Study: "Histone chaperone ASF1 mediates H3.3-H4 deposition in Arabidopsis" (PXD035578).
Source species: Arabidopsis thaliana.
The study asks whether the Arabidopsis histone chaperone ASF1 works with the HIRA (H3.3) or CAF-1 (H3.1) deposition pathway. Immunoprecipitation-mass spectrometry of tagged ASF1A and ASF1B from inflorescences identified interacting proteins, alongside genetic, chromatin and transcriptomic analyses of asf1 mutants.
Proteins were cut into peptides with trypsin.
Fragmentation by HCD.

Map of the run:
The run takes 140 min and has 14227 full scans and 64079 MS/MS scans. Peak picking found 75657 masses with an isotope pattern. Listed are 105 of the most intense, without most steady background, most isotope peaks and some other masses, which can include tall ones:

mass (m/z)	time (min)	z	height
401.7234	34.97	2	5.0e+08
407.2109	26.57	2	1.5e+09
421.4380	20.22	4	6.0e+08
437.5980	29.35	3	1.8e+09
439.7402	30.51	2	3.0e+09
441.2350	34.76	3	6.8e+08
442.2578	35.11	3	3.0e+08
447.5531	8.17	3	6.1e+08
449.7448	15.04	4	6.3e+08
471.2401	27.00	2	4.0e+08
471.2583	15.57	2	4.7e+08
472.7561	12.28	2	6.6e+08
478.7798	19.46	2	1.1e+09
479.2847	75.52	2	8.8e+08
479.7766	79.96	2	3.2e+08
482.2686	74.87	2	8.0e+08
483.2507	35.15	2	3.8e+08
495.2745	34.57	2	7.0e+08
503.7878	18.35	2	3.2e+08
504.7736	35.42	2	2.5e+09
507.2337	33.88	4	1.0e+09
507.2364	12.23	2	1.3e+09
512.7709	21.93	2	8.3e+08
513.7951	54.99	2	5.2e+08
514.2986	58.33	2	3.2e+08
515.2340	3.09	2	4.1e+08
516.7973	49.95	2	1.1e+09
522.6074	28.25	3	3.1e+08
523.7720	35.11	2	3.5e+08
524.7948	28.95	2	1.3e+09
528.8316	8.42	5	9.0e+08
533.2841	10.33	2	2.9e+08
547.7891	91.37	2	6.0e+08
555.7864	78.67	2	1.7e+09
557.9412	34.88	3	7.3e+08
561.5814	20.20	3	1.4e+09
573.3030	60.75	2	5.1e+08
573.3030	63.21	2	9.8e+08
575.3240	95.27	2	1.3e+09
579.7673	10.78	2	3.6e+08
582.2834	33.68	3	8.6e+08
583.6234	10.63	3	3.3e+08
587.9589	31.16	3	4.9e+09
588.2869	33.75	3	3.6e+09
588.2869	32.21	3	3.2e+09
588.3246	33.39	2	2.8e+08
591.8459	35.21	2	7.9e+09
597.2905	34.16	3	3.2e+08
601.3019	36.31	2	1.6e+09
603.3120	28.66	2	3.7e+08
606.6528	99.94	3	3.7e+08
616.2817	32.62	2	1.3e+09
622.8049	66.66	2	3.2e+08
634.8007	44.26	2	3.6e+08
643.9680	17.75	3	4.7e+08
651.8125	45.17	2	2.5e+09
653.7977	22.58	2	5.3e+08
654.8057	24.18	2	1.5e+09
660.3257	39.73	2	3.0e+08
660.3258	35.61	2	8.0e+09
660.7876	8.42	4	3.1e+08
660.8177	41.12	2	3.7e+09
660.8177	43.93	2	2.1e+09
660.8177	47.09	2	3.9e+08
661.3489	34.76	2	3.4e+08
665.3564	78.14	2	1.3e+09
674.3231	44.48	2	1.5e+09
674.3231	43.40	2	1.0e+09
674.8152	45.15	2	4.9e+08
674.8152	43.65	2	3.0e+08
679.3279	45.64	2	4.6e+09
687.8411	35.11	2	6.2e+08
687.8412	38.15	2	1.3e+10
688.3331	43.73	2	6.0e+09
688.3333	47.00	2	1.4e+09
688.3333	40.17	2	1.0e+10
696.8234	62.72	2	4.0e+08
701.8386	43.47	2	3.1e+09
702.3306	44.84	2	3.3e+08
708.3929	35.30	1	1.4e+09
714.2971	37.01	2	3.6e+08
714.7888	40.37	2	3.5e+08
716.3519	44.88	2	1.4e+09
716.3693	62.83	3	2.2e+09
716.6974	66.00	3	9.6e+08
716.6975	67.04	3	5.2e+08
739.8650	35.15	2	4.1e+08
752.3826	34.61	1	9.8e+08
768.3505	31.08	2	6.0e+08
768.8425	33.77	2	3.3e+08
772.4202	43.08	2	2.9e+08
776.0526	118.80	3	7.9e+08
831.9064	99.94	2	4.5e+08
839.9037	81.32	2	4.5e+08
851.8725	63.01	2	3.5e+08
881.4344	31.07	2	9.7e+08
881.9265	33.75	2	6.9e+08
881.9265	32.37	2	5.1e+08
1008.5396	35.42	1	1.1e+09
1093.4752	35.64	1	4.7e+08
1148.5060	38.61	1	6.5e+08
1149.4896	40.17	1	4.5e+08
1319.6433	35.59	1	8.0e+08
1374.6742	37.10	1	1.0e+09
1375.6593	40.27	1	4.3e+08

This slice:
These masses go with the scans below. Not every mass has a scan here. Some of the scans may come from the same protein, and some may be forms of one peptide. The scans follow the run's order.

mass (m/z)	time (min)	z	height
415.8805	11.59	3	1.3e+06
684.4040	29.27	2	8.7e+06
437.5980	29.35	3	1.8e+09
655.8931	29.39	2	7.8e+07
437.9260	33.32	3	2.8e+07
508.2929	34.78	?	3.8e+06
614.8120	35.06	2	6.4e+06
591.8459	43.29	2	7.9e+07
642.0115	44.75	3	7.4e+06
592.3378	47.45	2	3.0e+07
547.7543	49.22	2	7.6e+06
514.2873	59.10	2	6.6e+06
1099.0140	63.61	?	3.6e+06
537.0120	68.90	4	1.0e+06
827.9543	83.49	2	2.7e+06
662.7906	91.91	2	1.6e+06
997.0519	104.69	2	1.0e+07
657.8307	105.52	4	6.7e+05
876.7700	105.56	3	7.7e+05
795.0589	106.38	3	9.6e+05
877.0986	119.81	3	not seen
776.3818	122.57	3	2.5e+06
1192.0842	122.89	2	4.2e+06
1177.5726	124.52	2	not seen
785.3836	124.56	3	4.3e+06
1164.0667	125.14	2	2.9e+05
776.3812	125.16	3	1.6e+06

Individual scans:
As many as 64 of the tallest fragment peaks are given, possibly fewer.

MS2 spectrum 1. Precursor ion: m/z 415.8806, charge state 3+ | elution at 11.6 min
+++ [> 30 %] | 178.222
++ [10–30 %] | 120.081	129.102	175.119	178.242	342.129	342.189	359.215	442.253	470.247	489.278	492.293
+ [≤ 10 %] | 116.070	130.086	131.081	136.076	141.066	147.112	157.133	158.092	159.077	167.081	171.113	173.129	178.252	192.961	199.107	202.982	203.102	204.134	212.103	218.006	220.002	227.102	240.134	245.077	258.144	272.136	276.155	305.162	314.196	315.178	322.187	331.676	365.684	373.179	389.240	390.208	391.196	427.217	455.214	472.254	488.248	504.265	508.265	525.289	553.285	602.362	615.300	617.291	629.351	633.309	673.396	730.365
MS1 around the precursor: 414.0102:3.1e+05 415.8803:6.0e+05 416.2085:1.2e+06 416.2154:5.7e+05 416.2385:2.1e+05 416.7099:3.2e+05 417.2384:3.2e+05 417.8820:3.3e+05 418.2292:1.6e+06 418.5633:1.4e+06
Call: RANQM(ox)HGLFR
P(correct): 0.99
Alternative assignments: n/a
Source protein: Large ribosomal subunit protein uL6c (RPL6, O23049)
What each peak is: y4 (492.293); y1 (175.119); b4 (470.247); imm F (120.081); a4 (442.253); b3 (342.189); y5 (629.351); b5-CH4SO (553.285); y5^2+ (315.178); y1-NH3 (158.092); y2-NH3 (305.162); y2 (322.187); a3 (314.196)

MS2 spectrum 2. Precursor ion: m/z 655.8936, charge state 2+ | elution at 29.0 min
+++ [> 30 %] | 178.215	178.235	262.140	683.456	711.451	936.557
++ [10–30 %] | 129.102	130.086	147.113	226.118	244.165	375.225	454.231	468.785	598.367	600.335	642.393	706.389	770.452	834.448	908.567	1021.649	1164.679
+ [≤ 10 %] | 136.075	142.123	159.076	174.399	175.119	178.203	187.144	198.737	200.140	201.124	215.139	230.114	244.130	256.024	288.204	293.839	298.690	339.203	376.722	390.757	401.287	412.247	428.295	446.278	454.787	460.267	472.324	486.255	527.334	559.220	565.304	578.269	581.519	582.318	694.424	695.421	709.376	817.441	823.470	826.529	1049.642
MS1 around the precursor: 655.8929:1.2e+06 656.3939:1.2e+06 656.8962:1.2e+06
Call: KRIEAIPQIDK
P(correct): 0.99
Alternative assignments: n/a
Source protein: Glutathione S-transferase class-mu 26 kDa isozyme (P08515, Schistosoma japonicum)
What each peak is: b6 (711.451); b8 (936.557); a6 (683.456); y2 (262.140); y5 (600.335); y1-H2O (129.102); a9 (1021.649); y1 (147.113); b10 (1164.679); a8 (908.567); b8^2+ (468.785); b5 (598.367); y3 (375.225); y1-NH3 (130.086); int. PQID (454.231); int. IPQ (339.203); b9 (1049.642); b6-NH3 (694.424); b4 (527.334); y4-NH3 (486.255); b8-NH3^2+ (460.267); y2-H2O (244.130); y5-H2O (582.318)

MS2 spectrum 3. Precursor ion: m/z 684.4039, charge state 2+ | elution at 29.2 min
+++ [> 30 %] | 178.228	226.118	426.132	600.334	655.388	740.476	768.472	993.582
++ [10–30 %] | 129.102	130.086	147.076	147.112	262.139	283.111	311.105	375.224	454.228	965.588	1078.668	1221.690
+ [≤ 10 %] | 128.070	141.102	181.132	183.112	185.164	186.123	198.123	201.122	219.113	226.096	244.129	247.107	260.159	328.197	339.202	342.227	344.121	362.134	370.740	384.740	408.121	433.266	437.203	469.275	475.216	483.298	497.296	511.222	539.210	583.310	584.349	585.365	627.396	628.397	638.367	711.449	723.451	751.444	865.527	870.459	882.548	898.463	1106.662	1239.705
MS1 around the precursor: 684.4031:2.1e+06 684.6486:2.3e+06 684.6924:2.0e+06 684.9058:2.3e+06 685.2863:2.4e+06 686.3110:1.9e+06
Call: K(cam)RIEAIPQIDK
P(correct): 0.45
Alternative assignments: (cam)-KRIEAIPQIDK (0.15)
Source protein: Glutathione S-transferase class-mu 26 kDa isozyme (P08515, Schistosoma japonicum), if the peptide is right
What each peak is for the first candidate: b6 (768.472); a6 (740.476); b8 (993.582); b5 (655.388); int. PQ (226.118); y5 (600.334); y2 (262.139); a9 (1078.668); y1-H2O (129.102); a8 (965.588); y1 (147.112); y3 (375.224); b10 (1221.690); int. PQID (454.228); y1-NH3 (130.086); b4 (584.349); b9 (1106.662); int. PQ-CO (198.123); b6-NH3 (751.444); int. IPQ (339.202); b7^2+ (433.266); b6^2+ (384.740); b8^2+ (497.296); y2-H2O (244.129); b5-NH3 (638.367); b2 (342.227); y5-NH3 (583.310); b5^2+ (328.197); a5 (627.396); b7 (865.527)

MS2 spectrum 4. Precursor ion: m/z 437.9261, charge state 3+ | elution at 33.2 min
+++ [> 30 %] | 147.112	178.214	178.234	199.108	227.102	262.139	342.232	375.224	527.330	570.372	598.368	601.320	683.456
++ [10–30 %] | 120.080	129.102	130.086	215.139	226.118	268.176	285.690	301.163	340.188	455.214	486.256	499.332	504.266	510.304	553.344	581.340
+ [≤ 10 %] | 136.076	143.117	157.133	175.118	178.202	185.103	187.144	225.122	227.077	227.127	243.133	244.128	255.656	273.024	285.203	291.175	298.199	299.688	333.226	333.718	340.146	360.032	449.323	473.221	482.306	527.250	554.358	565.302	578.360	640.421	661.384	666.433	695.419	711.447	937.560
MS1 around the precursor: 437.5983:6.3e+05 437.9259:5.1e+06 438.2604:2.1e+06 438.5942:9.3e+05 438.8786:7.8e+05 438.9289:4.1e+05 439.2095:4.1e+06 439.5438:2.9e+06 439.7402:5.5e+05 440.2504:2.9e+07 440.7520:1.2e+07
Against scan 2, the neutral mass is about 0.98 Da heavier. Shared peaks include scan 2's b4, b5, b6, y1, y2 and y3. Moved by the same mass: scan 2's y5 to 601.320.
Call: KRIEAIPQ(deam)IDK
P(correct): 0.99
Alternative assignments: n/a
Source protein: Glutathione S-transferase class-mu 26 kDa isozyme (P08515, Schistosoma japonicum)
What each peak is: b5 (598.368); int. PQ(deam) (227.102); y5 (601.320); a5 (570.372); y2 (262.139); b4 (527.330); y3 (375.224); int. PQ(deam)-CO (199.108); a6 (683.456); y1 (147.112); y1-H2O (129.102); b5-NH3 (581.340); b4-NH3 (510.304); y4 (504.266); y5^2+ (301.163); y1-NH3 (130.086); int. PQ(deam)ID (455.214); b2-NH3 (268.176); y4-H2O (486.256); int. IE-CO (215.139); int. IPQ(deam) (340.188); a4 (499.332); b4-NH3^2+ (255.656); b6 (711.447); b5^2+ (299.688); y2-H2O (244.128); b5-NH3^2+ (291.175); b2 (285.203); int. IE (243.133); int. IE-H2O (225.122)

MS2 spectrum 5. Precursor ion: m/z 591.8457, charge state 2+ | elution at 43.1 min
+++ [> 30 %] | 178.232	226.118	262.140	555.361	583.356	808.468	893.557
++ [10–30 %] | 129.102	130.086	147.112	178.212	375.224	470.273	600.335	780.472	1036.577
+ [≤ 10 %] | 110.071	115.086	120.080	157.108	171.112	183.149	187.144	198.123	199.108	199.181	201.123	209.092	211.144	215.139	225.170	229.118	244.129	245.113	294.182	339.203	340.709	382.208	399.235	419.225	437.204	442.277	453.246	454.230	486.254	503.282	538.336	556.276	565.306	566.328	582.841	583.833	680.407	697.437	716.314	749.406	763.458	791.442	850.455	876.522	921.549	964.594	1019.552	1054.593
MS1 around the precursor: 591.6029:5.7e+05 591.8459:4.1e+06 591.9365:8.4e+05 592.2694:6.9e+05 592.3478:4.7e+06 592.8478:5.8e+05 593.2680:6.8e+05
Relative to scan 2, the neutral mass is about 128.10 Da lighter. Shared peaks include scan 2's y1, y2, y3 and y5. Shifted by that mass: that scan's b4 to 399.235 (b3 here), b5 to 470.273 (b4 here), b6 to 583.356 (b5 here), b8 to 808.468 (b7 here), b9 to 921.549 (b8 here).
Call: RIEAIPQIDK
P(correct): 0.99
Alternative assignments: n/a
Source protein: Glutathione S-transferase class-mu 26 kDa isozyme (P08515, Schistosoma japonicum)
What each peak is: b5 (583.356); b7 (808.468); a5 (555.361); int. PQ (226.118); y2 (262.140); a8 (893.557); b9 (1036.577); y1 (147.112); a7 (780.472); y5 (600.335); b4 (470.273); y1-H2O (129.102); y3 (375.224); y1-NH3 (130.086); b8 (921.549); int. PQID (454.230); b5-NH3 (566.328); b3 (399.235); int. IPQ (339.203); y2-H2O (244.129); int. PQ-CO (198.123); b4-NH3 (453.246); b6 (680.407); b6^2+ (340.709); y4 (503.282); b7-NH3 (791.442); y2-NH3 (245.113); b9-NH3 (1019.552); b3-NH3 (382.208); y4-NH3 (486.254); a4 (442.277); int. ID (229.118); int. IP-CO (183.149); int. IP (211.144); int. ID-CO (201.123); precursor-H2O^2+ (582.841)

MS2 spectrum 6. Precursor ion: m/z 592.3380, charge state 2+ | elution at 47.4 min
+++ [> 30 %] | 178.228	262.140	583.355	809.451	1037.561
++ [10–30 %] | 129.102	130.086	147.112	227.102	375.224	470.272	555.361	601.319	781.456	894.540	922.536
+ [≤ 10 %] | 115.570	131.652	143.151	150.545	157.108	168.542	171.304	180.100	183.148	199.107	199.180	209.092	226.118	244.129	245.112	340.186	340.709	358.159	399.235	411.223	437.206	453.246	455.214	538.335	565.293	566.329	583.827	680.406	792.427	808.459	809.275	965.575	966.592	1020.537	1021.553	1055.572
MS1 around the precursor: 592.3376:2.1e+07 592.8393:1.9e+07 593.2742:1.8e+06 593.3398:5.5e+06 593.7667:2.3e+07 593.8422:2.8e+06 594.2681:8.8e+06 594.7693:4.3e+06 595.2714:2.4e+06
Relative to scan 5, the neutral mass is about 0.98 Da heavier. The peaks in common include that scan's b3, b4, b5, b6, b6^2+, y1, y2 and y3. Moved by the same mass: scan 5's b7 to 809.451, b8 to 922.536, b9 to 1037.561, y5 to 601.319.
Call: RIEAIPQ(deam)IDK
P(correct): 0.99
Alternative assignments: n/a
Source protein: Glutathione S-transferase class-mu 26 kDa isozyme (P08515, Schistosoma japonicum)
What each peak is: b7 (809.451); b5 (583.355); y2 (262.140); b9 (1037.561); a5 (555.361); a7 (781.456); y1 (147.112); b4 (470.272); int. PQ(deam) (227.102); y1-H2O (129.102); y5 (601.319); y1-NH3 (130.086); b8 (922.536); a8 (894.540); y3 (375.224); int. PQ(deam)ID (455.214); b3 (399.235); y2-H2O (244.129); b7-NH3 (792.427); int. PQ(deam)-CO (199.107); b5-NH3 (566.329); int. IPQ(deam) (340.186); y2-NH3 (245.112); b4-NH3 (453.246); b9-NH3 (1020.537); b6 (680.406); precursor-NH3^2+ (583.827); int. EAIP (411.223); b6^2+ (340.709); int. Q(deam)ID (358.159)

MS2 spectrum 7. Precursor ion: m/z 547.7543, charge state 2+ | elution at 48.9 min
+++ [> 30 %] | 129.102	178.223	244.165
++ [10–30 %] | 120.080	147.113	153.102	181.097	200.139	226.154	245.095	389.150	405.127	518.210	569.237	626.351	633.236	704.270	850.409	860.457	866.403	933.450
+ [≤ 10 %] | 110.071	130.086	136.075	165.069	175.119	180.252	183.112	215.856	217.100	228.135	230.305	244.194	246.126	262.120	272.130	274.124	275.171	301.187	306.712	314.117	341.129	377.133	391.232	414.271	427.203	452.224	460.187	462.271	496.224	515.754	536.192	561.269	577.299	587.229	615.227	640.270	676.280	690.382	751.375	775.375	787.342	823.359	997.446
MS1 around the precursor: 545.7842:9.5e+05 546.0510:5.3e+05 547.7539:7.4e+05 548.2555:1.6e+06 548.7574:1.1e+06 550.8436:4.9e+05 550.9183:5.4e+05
Call: PM(ox)C(cam)LDAFPK
P(correct): 0.99
Alternative assignments: n/a
Source protein: Glutathione S-transferase class-mu 26 kDa isozyme (P08515, Schistosoma japonicum)
What each peak is: y2 (244.165); y1-H2O (129.102); imm F (120.080); b2 (245.095); y2-H2O (226.154); y1 (147.113); b5 (633.236); y8-CH4SO (933.450); y7 (850.409); b2-CH4SO (181.097); b4 (518.210); b6 (704.270); b3 (405.127); int. C(cam)LD (389.150); b5-CH4SO (569.237); int. C(cam)LDA (460.187); y3 (391.232); y1-NH3 (130.086); b3-CH4SO (341.129); y6 (690.382); y8 (997.446); y4 (462.271); b7-CH4SO (787.342); precursor-CH4SO^2+ (515.754); a6 (676.280); a3 (377.133); y5 (577.299); a2 (217.100); b5-H2O (615.227)

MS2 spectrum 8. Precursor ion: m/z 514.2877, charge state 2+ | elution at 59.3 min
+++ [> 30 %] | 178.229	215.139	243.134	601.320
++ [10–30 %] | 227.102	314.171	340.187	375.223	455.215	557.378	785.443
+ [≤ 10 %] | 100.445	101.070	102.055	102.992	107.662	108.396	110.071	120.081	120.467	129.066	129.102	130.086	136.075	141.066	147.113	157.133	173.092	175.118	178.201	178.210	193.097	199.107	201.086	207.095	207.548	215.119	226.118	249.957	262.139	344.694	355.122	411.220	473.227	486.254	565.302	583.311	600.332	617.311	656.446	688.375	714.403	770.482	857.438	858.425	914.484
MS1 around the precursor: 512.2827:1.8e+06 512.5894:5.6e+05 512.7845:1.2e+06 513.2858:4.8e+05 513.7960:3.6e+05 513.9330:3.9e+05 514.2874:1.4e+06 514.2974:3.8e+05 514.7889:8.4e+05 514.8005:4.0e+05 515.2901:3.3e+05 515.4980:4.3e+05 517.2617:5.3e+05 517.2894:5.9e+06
Against scan 6, the neutral mass is about 156.10 Da lighter. The peaks in common include that scan's y1, y2, y3 and y5. Moved by the same mass: scan 6's b3 to 243.134 (b2 here), b4 to 314.171 (b3 here).
Call: IEAIPQ(deam)IDK
P(correct): 0.95
Alternative assignments: n/a
Source protein: Glutathione S-transferase class-mu 26 kDa isozyme (P08515, Schistosoma japonicum)
What each peak is: y5 (601.320); b2 (243.134); a2 (215.139); int. PQ(deam) (227.102); b3 (314.171); int. PQ(deam)ID (455.215); y7 (785.443); y3 (375.223); int. IPQ(deam) (340.187); y8 (914.484); y2 (262.139); y6 (714.403); y1-H2O (129.102); imm E (102.055); y1 (147.113); int. PQ(deam)-CO (199.107); y4-H2O (486.254); y5-H2O (583.311); int. EA (201.086); int. EA-CO (173.092); y1-NH3 (130.086)

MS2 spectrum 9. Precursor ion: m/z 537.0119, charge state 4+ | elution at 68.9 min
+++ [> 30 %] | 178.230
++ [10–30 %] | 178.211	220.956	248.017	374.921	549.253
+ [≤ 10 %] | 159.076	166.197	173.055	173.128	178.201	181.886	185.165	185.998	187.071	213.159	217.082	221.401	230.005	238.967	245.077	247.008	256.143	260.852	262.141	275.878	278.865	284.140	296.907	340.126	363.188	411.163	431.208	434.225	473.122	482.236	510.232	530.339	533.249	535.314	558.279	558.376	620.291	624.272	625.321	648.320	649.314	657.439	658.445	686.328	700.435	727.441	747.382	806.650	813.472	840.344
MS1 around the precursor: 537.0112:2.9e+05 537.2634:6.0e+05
Call: ASDHVNTDKPWFVVDATDK
P(correct): 0.99
Alternative assignments: n/a
Source protein: Large ribosomal subunit protein uL13c (RPL13, Q9SYL9)
What each peak is: y5 (549.253); y6 (648.320); b5 (510.232); y2 (262.141); b4 (411.163); y4 (434.225); b8 (840.344); y7 (747.382); y3 (363.188); a5 (482.236); b6 (624.272); b10^2+ (533.249); b2 (159.076)

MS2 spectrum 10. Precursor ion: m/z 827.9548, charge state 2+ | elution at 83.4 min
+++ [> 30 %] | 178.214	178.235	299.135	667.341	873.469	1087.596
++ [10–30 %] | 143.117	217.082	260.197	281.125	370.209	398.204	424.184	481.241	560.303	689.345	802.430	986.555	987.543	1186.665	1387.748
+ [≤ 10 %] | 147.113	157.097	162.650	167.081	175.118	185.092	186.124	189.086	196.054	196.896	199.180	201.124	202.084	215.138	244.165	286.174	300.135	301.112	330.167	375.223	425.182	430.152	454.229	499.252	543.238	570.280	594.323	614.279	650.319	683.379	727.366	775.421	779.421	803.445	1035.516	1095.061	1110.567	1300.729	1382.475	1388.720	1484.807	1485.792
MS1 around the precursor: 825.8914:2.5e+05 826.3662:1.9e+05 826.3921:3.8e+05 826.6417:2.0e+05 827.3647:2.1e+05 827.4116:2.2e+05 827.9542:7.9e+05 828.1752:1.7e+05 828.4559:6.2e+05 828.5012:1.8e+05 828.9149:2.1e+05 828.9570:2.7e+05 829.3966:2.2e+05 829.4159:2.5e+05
Call: AVPSNVTIALEGQDLK
P(correct): 0.99
Alternative assignments: n/a
Source protein: Large ribosomal subunit protein uL6c (RPL6, O23049)
What each peak is: y10 (1087.596); y8 (873.469); int. PSN (299.135); y9 (986.555); int. VPSN (398.204); y5 (560.303); y7 (802.430); y6 (689.345); int. PSN-H2O (281.125); a2 (143.117); y13 (1387.748); y11 (1186.665); y2 (260.197); y1 (147.113); int. PSNVT (499.252); y14 (1484.807); int. TIA (286.174); y3 (375.223); int. GQD (301.112)

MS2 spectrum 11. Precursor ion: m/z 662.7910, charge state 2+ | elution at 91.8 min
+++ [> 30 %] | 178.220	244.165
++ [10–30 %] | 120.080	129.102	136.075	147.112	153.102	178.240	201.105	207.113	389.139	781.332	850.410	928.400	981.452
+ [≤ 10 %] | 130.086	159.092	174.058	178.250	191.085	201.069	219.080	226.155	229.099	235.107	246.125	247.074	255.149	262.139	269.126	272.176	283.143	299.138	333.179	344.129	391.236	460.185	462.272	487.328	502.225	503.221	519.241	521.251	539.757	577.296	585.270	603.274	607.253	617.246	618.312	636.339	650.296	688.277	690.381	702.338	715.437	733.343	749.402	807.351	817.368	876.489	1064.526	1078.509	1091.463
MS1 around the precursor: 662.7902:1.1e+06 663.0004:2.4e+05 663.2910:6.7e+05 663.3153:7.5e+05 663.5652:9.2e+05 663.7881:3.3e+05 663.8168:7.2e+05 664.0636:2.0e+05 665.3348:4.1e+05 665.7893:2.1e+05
Relative to scan 7, the neutral mass is about 230.07 Da heavier. Recurring here: that scan's y1, y2, y3, y4, y5, y6 and y7.
Call: MDPMC(cam)LDAFPK
P(correct): 0.99
Alternative assignments: n/a
Source protein: Glutathione S-transferase class-mu 26 kDa isozyme (P08515, Schistosoma japonicum)
What each peak is: y2 (244.165); y7 (850.410); y8 (981.452); imm F (120.080); y1 (147.112); y1-H2O (129.102); y6 (690.381); y9 (1078.509); a2 (219.080); int. PMC(cam)LD (617.246); y3 (391.236); y4 (462.272); int. C(cam)LDA (460.185); y9^2+ (539.757); y2-H2O (226.155); b2 (247.074); y5 (577.296); y1-NH3 (130.086); int. PMC(cam)LDA (688.277); b3 (344.129)

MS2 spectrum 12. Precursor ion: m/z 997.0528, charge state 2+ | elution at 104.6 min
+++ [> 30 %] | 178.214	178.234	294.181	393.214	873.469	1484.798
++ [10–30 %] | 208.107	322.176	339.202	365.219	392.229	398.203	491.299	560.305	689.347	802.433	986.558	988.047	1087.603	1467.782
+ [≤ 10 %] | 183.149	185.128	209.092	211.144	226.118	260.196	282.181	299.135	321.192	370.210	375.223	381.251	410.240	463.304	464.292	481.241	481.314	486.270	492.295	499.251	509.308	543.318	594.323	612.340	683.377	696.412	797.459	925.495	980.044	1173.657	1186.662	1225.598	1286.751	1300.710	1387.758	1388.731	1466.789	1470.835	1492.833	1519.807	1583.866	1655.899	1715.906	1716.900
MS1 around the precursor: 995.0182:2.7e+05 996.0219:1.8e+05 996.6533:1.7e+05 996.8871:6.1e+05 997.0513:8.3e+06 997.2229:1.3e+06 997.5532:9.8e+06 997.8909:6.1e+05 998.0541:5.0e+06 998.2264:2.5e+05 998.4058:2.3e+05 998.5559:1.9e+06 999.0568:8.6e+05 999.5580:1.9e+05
Against scan 10, the neutral mass is about 338.20 Da heavier. Recurring here: that scan's y6, y7, y8, y9, y10, y11, y13 and y14.
Call: QPIAVPSNVTIALEGQDLK
P(correct): 0.99
Alternative assignments: n/a
Source protein: Large ribosomal subunit protein uL6c (RPL6, O23049)
What each peak is: y14 (1484.798); b4-NH3 (393.214); y8 (873.469); b3-NH3 (322.176); precursor-H2O^2+ (988.047); y5 (560.305); b4-H2O (392.229); b5-H2O (491.299); y10 (1087.603); y7 (802.433); b3 (339.202); y6 (689.347); b2-H2O (208.107); int. VPSN (398.203); y14-NH3 (1467.782); y9 (986.558); int. PSN (299.135); int. PIA (282.181); b12-H2O (1173.657); b4 (410.240); y2 (260.196); int. PSNVT (499.251); b17-H2O isotope (1716.900); y12 (1300.710); int. IA (185.128); y13 (1387.758); y15 (1583.866); b2 (226.118); b5 (509.308); y3 (375.223); int. PSNVTI (612.340); y14-H2O (1466.789); b2-NH3 (209.092); int. PI-CO (183.149); int. PI (211.144); int. PIAV (381.251); y11 (1186.662); b13-H2O (1286.751); b17-H2O (1715.906); b3-H2O (321.192); a5 (481.314)

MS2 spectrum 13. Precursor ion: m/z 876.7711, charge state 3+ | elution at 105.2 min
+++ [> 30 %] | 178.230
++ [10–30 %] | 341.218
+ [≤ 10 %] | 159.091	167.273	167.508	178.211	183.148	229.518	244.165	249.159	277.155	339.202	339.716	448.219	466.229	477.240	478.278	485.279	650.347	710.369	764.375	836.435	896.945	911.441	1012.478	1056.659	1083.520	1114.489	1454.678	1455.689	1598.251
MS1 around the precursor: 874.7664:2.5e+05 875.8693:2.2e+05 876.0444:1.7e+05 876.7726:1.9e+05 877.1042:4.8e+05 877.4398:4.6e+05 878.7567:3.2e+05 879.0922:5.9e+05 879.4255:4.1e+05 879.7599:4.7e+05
Call: SSKYIAWPLQGWQATFGGGDHPPK
P(correct): 0.90
Alternative assignments: n/a
Source protein: Glutathione S-transferase class-mu 26 kDa isozyme (P08515, Schistosoma japonicum)
What each peak is: y3 (341.218); y11 (1083.520); y10 (1012.478); y8 (764.375); imm W (159.091); b4 (466.229); y4 (478.278); y17^2+ (896.945); y14 isotope (1455.689); b7 (836.435); b4-H2O (448.219); y14 (1454.678); int. PLQ (339.202); y9 (911.441); b6 (650.347); y2 (244.165)

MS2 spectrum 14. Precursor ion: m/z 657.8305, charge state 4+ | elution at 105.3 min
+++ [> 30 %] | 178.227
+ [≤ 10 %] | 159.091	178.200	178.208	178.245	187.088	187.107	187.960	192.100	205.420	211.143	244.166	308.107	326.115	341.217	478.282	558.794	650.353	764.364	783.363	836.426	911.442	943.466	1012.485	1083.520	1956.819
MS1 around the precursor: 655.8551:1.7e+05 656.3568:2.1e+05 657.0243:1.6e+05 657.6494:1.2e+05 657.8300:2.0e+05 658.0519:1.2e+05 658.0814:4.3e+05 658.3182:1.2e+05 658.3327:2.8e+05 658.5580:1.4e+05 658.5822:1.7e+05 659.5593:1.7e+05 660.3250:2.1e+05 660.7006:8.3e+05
The same neutral mass as scan 13, in a different charge state and at about the same time. Recurring here: scan 13's b7, y2, y3, y4, y8, y9, y10 and y11.
Call: SSKYIAWPLQGWQATFGGGDHPPK
P(correct): 0.90
Alternative assignments: n/a
Source protein: Glutathione S-transferase class-mu 26 kDa isozyme (P08515, Schistosoma japonicum)
What each peak is: imm W (159.091); y3 (341.217); b7 (836.426); y9 (911.442); b6 (650.353); y11 (1083.520); y8 (764.364); y10 (1012.485); y15-NH3^2+ (783.363); y2 (244.166); y4 (478.282)

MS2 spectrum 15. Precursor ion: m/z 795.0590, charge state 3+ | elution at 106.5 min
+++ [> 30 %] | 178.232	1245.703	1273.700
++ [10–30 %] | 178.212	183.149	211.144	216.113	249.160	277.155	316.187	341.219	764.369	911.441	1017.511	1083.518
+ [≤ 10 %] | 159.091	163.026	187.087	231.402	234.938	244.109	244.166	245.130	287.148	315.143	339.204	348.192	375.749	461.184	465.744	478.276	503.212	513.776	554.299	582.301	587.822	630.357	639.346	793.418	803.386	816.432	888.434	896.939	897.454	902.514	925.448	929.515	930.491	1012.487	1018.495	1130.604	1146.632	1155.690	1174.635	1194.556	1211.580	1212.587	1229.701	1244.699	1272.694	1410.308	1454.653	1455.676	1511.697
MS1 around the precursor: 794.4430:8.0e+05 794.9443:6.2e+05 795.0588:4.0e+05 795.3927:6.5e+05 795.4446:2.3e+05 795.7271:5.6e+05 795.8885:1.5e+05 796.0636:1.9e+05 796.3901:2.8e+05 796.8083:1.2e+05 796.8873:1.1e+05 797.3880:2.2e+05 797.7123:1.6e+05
Call: none found

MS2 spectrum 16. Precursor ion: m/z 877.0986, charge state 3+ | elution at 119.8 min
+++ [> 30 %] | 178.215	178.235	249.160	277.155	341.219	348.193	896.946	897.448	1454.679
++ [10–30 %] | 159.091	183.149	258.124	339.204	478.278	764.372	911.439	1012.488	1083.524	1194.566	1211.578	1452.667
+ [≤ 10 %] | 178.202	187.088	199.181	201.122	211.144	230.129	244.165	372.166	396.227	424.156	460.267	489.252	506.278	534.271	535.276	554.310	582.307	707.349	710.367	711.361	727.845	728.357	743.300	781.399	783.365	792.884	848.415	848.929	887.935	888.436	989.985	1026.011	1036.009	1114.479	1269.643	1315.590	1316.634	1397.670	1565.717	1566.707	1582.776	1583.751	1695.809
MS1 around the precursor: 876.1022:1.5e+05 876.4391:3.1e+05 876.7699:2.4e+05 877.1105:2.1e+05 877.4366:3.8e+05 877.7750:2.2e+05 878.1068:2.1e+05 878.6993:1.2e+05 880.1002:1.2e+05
Call: none found

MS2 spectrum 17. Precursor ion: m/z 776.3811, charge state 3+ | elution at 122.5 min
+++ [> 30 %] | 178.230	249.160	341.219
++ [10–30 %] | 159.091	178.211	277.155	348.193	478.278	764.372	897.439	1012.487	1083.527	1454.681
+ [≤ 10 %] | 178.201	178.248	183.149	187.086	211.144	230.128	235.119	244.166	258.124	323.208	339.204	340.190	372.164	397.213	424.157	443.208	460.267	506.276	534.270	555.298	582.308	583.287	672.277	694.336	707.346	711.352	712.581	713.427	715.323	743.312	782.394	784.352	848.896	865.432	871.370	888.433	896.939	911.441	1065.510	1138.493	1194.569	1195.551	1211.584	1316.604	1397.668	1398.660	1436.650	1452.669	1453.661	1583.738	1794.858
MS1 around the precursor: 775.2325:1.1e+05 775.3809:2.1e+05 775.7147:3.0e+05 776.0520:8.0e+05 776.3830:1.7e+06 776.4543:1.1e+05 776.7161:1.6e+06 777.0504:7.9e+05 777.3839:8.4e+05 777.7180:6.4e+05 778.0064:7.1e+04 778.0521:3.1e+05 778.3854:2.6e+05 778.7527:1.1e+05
Against scan 13, this peptide measures about 301.17 Da lighter. The peaks in common include that scan's y2, y3, y4, y8, y9, y10, y11 and y14.
Call: YIAWPLQ(deam)GWQATFGGGDHPPK
P(correct): 0.98
Alternative assignments: n/a
Source protein: Glutathione S-transferase class-mu 26 kDa isozyme (P08515, Schistosoma japonicum)
What each peak is: a2 (249.160); y3 (341.219); b2 (277.155); y11 (1083.527); imm W (159.091); y8 (764.372); y14 (1454.681); b3 (348.193); y10 (1012.487); y4 (478.278); y17^2+ (897.439); y9 (911.441); y2 (244.166); int. PL-CO (183.149); int. AW (258.124); int. PL (211.144); y12 (1211.584); y4-H2O (460.267); int. PLQ(deam) (340.190); y13 isotope (1398.660); y15 (1583.738); y12-NH3 (1194.569); int. AW-CO (230.128); y13 (1397.668); y17-H2O^2+ (888.433); y7 (707.346); int. PLQ(deam)GWQ (711.352); y3-H2O (323.208); int. PLQ(deam)GW (583.287); y11-H2O (1065.510); b4 (534.270); a4 (506.276); int. GWQ (372.164); int. HP (235.119); int. GWQA (443.208)

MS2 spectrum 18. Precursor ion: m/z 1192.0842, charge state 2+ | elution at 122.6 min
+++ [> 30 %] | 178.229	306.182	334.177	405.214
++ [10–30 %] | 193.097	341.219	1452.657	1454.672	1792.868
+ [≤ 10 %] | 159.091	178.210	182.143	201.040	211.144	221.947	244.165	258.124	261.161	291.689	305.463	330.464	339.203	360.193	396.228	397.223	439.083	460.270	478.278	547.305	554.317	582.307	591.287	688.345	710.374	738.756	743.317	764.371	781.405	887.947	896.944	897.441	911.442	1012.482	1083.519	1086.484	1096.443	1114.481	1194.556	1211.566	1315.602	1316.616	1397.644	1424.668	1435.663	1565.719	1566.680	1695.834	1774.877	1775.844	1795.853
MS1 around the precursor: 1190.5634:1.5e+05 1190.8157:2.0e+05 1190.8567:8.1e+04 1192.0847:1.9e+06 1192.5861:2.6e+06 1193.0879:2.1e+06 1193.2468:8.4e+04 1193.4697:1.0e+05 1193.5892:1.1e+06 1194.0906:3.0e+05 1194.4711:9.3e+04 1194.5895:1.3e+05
Against scan 17, this peptide measures about 56.03 Da heavier. Recurring here: scan 17's y4, y8, y9, y10, y11, y12, y13 and y14.
Call: (cam)-YIAWPLQGWQATFGGGDHPPK
P(correct): 0.75
Alternative assignments: n/a
Source protein: Glutathione S-transferase class-mu 26 kDa isozyme (P08515, Schistosoma japonicum), if the peptide is right
What each peak is: a2 (306.182); b3 (405.214); b2 (334.177); y3 (341.219); a1 (193.097); y17 (1792.868); y14 (1454.672); y4 (478.278); y11 (1083.519); int. PLQ (339.203); y10 (1012.482); y8 (764.371); y9 (911.442); y17^2+ isotope (897.441); y12-NH3 (1194.556); y13 (1397.644); y17-NH3 (1775.844); y2 (244.165); y15-NH3 (1565.719); int. AW (258.124); b4 (591.287); y16 (1695.834); y12 (1211.566); y17-H2O (1774.877); int. PLQGW (582.307); y17^2+ (896.944); int. WPL (397.223); imm W (159.091); y17-H2O^2+ (887.947); y4-H2O (460.270); int. PL (211.144); b5 (688.345)

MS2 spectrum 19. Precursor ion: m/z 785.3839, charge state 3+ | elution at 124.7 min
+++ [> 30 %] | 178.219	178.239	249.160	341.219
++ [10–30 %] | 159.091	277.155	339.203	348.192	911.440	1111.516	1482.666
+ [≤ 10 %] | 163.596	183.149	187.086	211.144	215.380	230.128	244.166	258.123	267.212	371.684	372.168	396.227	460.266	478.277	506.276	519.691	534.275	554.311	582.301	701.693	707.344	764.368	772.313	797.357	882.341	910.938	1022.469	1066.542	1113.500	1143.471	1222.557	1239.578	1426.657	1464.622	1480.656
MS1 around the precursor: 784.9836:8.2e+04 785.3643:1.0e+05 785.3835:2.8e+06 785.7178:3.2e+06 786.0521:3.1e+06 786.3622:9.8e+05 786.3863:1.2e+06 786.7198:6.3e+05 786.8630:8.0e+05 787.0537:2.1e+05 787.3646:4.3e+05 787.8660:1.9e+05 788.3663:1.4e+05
Against scan 17, the neutral mass is about 27.01 Da heavier. The peaks in common include scan 17's b3, b4, y2, y3, y4, y7, y8 and y9. Moved by the same mass, divided by the ion's charge: that scan's y17^2+ to 910.938.
Call: YIAWPLQGWQAT(fo)FGGGDHPPK
P(correct): 0.90
Alternative assignments: n/a
Source protein: Glutathione S-transferase class-mu 26 kDa isozyme (P08515, Schistosoma japonicum)
What each peak is: a2 (249.160); y3 (341.219); b2 (277.155); y11 (1111.516); b3 (348.192); y9 (911.440); imm W (159.091); int. PLQ (339.203); y14 (1482.666); y17^2+ (910.938); y4 (478.277); y8 (764.368); y10-H2O (1022.469); y12 (1239.578); y2 (244.166); y12-NH3 (1222.557); int. PL-CO (183.149); y15-NH3^2+ (797.357); int. PL (211.144); int. AW (258.123); int. AW-CO (230.128); y7 (707.344); int. PLQGW (582.301); b4 (534.275); y4-H2O (460.266); a4 (506.276); int. PLQG (396.227); int. QGW (372.168)

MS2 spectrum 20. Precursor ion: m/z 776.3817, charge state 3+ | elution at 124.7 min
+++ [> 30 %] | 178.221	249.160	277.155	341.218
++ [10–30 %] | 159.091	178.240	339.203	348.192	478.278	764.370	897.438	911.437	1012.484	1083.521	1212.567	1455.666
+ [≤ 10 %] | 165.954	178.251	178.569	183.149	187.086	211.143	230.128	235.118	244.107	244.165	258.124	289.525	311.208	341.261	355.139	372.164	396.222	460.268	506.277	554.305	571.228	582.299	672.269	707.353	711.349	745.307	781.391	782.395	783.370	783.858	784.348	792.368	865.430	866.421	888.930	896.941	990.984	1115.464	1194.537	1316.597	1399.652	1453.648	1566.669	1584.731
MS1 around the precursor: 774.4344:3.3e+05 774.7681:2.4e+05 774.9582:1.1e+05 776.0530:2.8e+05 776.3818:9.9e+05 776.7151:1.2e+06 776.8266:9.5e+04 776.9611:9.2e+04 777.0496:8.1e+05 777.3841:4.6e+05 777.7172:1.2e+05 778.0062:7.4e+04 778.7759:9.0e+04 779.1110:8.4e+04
The same precursor as scan 17, but 2 min later. A modification may sit on another residue here, which would move the fragments between the two sites. The peaks in common include scan 17's y3, y4, y7, y8, y9, y10, y11 and y17^2+.
Call: YIAWPLQGWQ(deam)ATFGGGDHPPK
P(correct): 0.99
Alternative assignments: n/a
Source protein: Glutathione S-transferase class-mu 26 kDa isozyme (P08515, Schistosoma japonicum)
What each peak is: a2 (249.160); y3 (341.218); b2 (277.155); imm W (159.091); y14 (1455.666); y8 (764.370); b3 (348.192); y17^2+ (897.438); int. PLQ (339.203); y11 (1083.521); y4 (478.278); y9 (911.437); y10 (1012.484); y12 (1212.567); y2 (244.165); int. PL-CO (183.149); int. AW (258.124); int. AW-CO (230.128); int. PL (211.143); y4-H2O (460.268); int. PLQGWQ(deam) (711.349); int. PLQG (396.222); y15-NH3^2+ (783.858); y7 (707.353); y15^2+ (792.368); int. GW (244.107); int. QGW (372.164); int. HP (235.118)

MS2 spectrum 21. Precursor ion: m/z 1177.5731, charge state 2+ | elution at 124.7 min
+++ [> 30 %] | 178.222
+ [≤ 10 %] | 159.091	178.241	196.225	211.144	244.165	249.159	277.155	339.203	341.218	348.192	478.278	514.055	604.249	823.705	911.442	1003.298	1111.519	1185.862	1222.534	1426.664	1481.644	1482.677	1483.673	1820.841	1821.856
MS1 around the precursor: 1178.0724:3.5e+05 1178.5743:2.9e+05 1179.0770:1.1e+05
Call: YIAWPLQGWQAT(fo)FGGGDHPPK
P(correct): 0.40
Alternative assignments: n/a
Source protein: Glutathione S-transferase class-mu 26 kDa isozyme (P08515, Schistosoma japonicum), if the peptide is right
What each peak is: y3 (341.218); b2 (277.155); b3 (348.192); y14 isotope (1483.673); y14 (1482.677); a2 (249.159); imm W (159.091); int. PLQ (339.203); y9 (911.442); y4 (478.278); y11 (1111.519); y2 (244.165)

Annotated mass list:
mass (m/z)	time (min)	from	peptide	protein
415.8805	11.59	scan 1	RANQM(ox)HGLFR	RPL6
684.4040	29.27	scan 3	K(cam)RIEAIPQIDK (only a guess)	Glutathione S-transferase class-mu 26 kDa isozyme (P08515), if the peptide is right
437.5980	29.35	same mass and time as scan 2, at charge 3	KRIEAIPQIDK	Glutathione S-transferase class-mu 26 kDa isozyme (P08515)
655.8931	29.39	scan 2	KRIEAIPQIDK	Glutathione S-transferase class-mu 26 kDa isozyme (P08515)
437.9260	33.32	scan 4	KRIEAIPQ(deam)IDK	Glutathione S-transferase class-mu 26 kDa isozyme (P08515)
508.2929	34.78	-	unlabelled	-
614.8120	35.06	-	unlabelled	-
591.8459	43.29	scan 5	RIEAIPQIDK	Glutathione S-transferase class-mu 26 kDa isozyme (P08515)
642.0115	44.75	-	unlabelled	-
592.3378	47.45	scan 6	RIEAIPQ(deam)IDK	Glutathione S-transferase class-mu 26 kDa isozyme (P08515)
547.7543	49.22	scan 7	PM(ox)C(cam)LDAFPK	Glutathione S-transferase class-mu 26 kDa isozyme (P08515)
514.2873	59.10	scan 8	IEAIPQ(deam)IDK	Glutathione S-transferase class-mu 26 kDa isozyme (P08515)
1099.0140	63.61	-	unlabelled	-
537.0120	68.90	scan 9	ASDHVNTDKPWFVVDATDK	RPL13
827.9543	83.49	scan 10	AVPSNVTIALEGQDLK	RPL6
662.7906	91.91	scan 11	MDPMC(cam)LDAFPK	Glutathione S-transferase class-mu 26 kDa isozyme (P08515)
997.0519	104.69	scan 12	QPIAVPSNVTIALEGQDLK	RPL6
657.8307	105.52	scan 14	SSKYIAWPLQGWQATFGGGDHPPK	Glutathione S-transferase class-mu 26 kDa isozyme (P08515)
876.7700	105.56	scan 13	SSKYIAWPLQGWQATFGGGDHPPK	Glutathione S-transferase class-mu 26 kDa isozyme (P08515)
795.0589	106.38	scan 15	unlabelled	-
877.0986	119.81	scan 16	unlabelled	-
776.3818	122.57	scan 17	YIAWPLQ(deam)GWQATFGGGDHPPK	Glutathione S-transferase class-mu 26 kDa isozyme (P08515)
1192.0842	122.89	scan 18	(cam)-YIAWPLQGWQATFGGGDHPPK (uncertain)	Glutathione S-transferase class-mu 26 kDa isozyme (P08515), if the peptide is right
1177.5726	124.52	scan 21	YIAWPLQGWQAT(fo)FGGGDHPPK (only a guess)	Glutathione S-transferase class-mu 26 kDa isozyme (P08515), if the peptide is right
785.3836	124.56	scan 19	YIAWPLQGWQAT(fo)FGGGDHPPK	Glutathione S-transferase class-mu 26 kDa isozyme (P08515)
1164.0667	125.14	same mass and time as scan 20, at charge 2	YIAWPLQGWQ(deam)ATFGGGDHPPK	Glutathione S-transferase class-mu 26 kDa isozyme (P08515)
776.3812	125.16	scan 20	YIAWPLQGWQ(deam)ATFGGGDHPPK	Glutathione S-transferase class-mu 26 kDa isozyme (P08515)

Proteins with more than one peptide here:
- Scans 1, 10 and 12: 3 peptides of Large ribosomal subunit protein uL6c (RPL6, O23049). These scans cover residues 49-67 and 103-112 of its 223 residues.
- Scans 2, 4, 5, 6, 7, 8, 11, 13, 14, 17, 19 and 20: 7 peptides of Glutathione S-transferase class-mu 26 kDa isozyme (P08515, Schistosoma japonicum). These scans cover residues 165-175, 181-191 and 195-218 of its 218 residues. Scans 3, 18 and 21 may belong here too.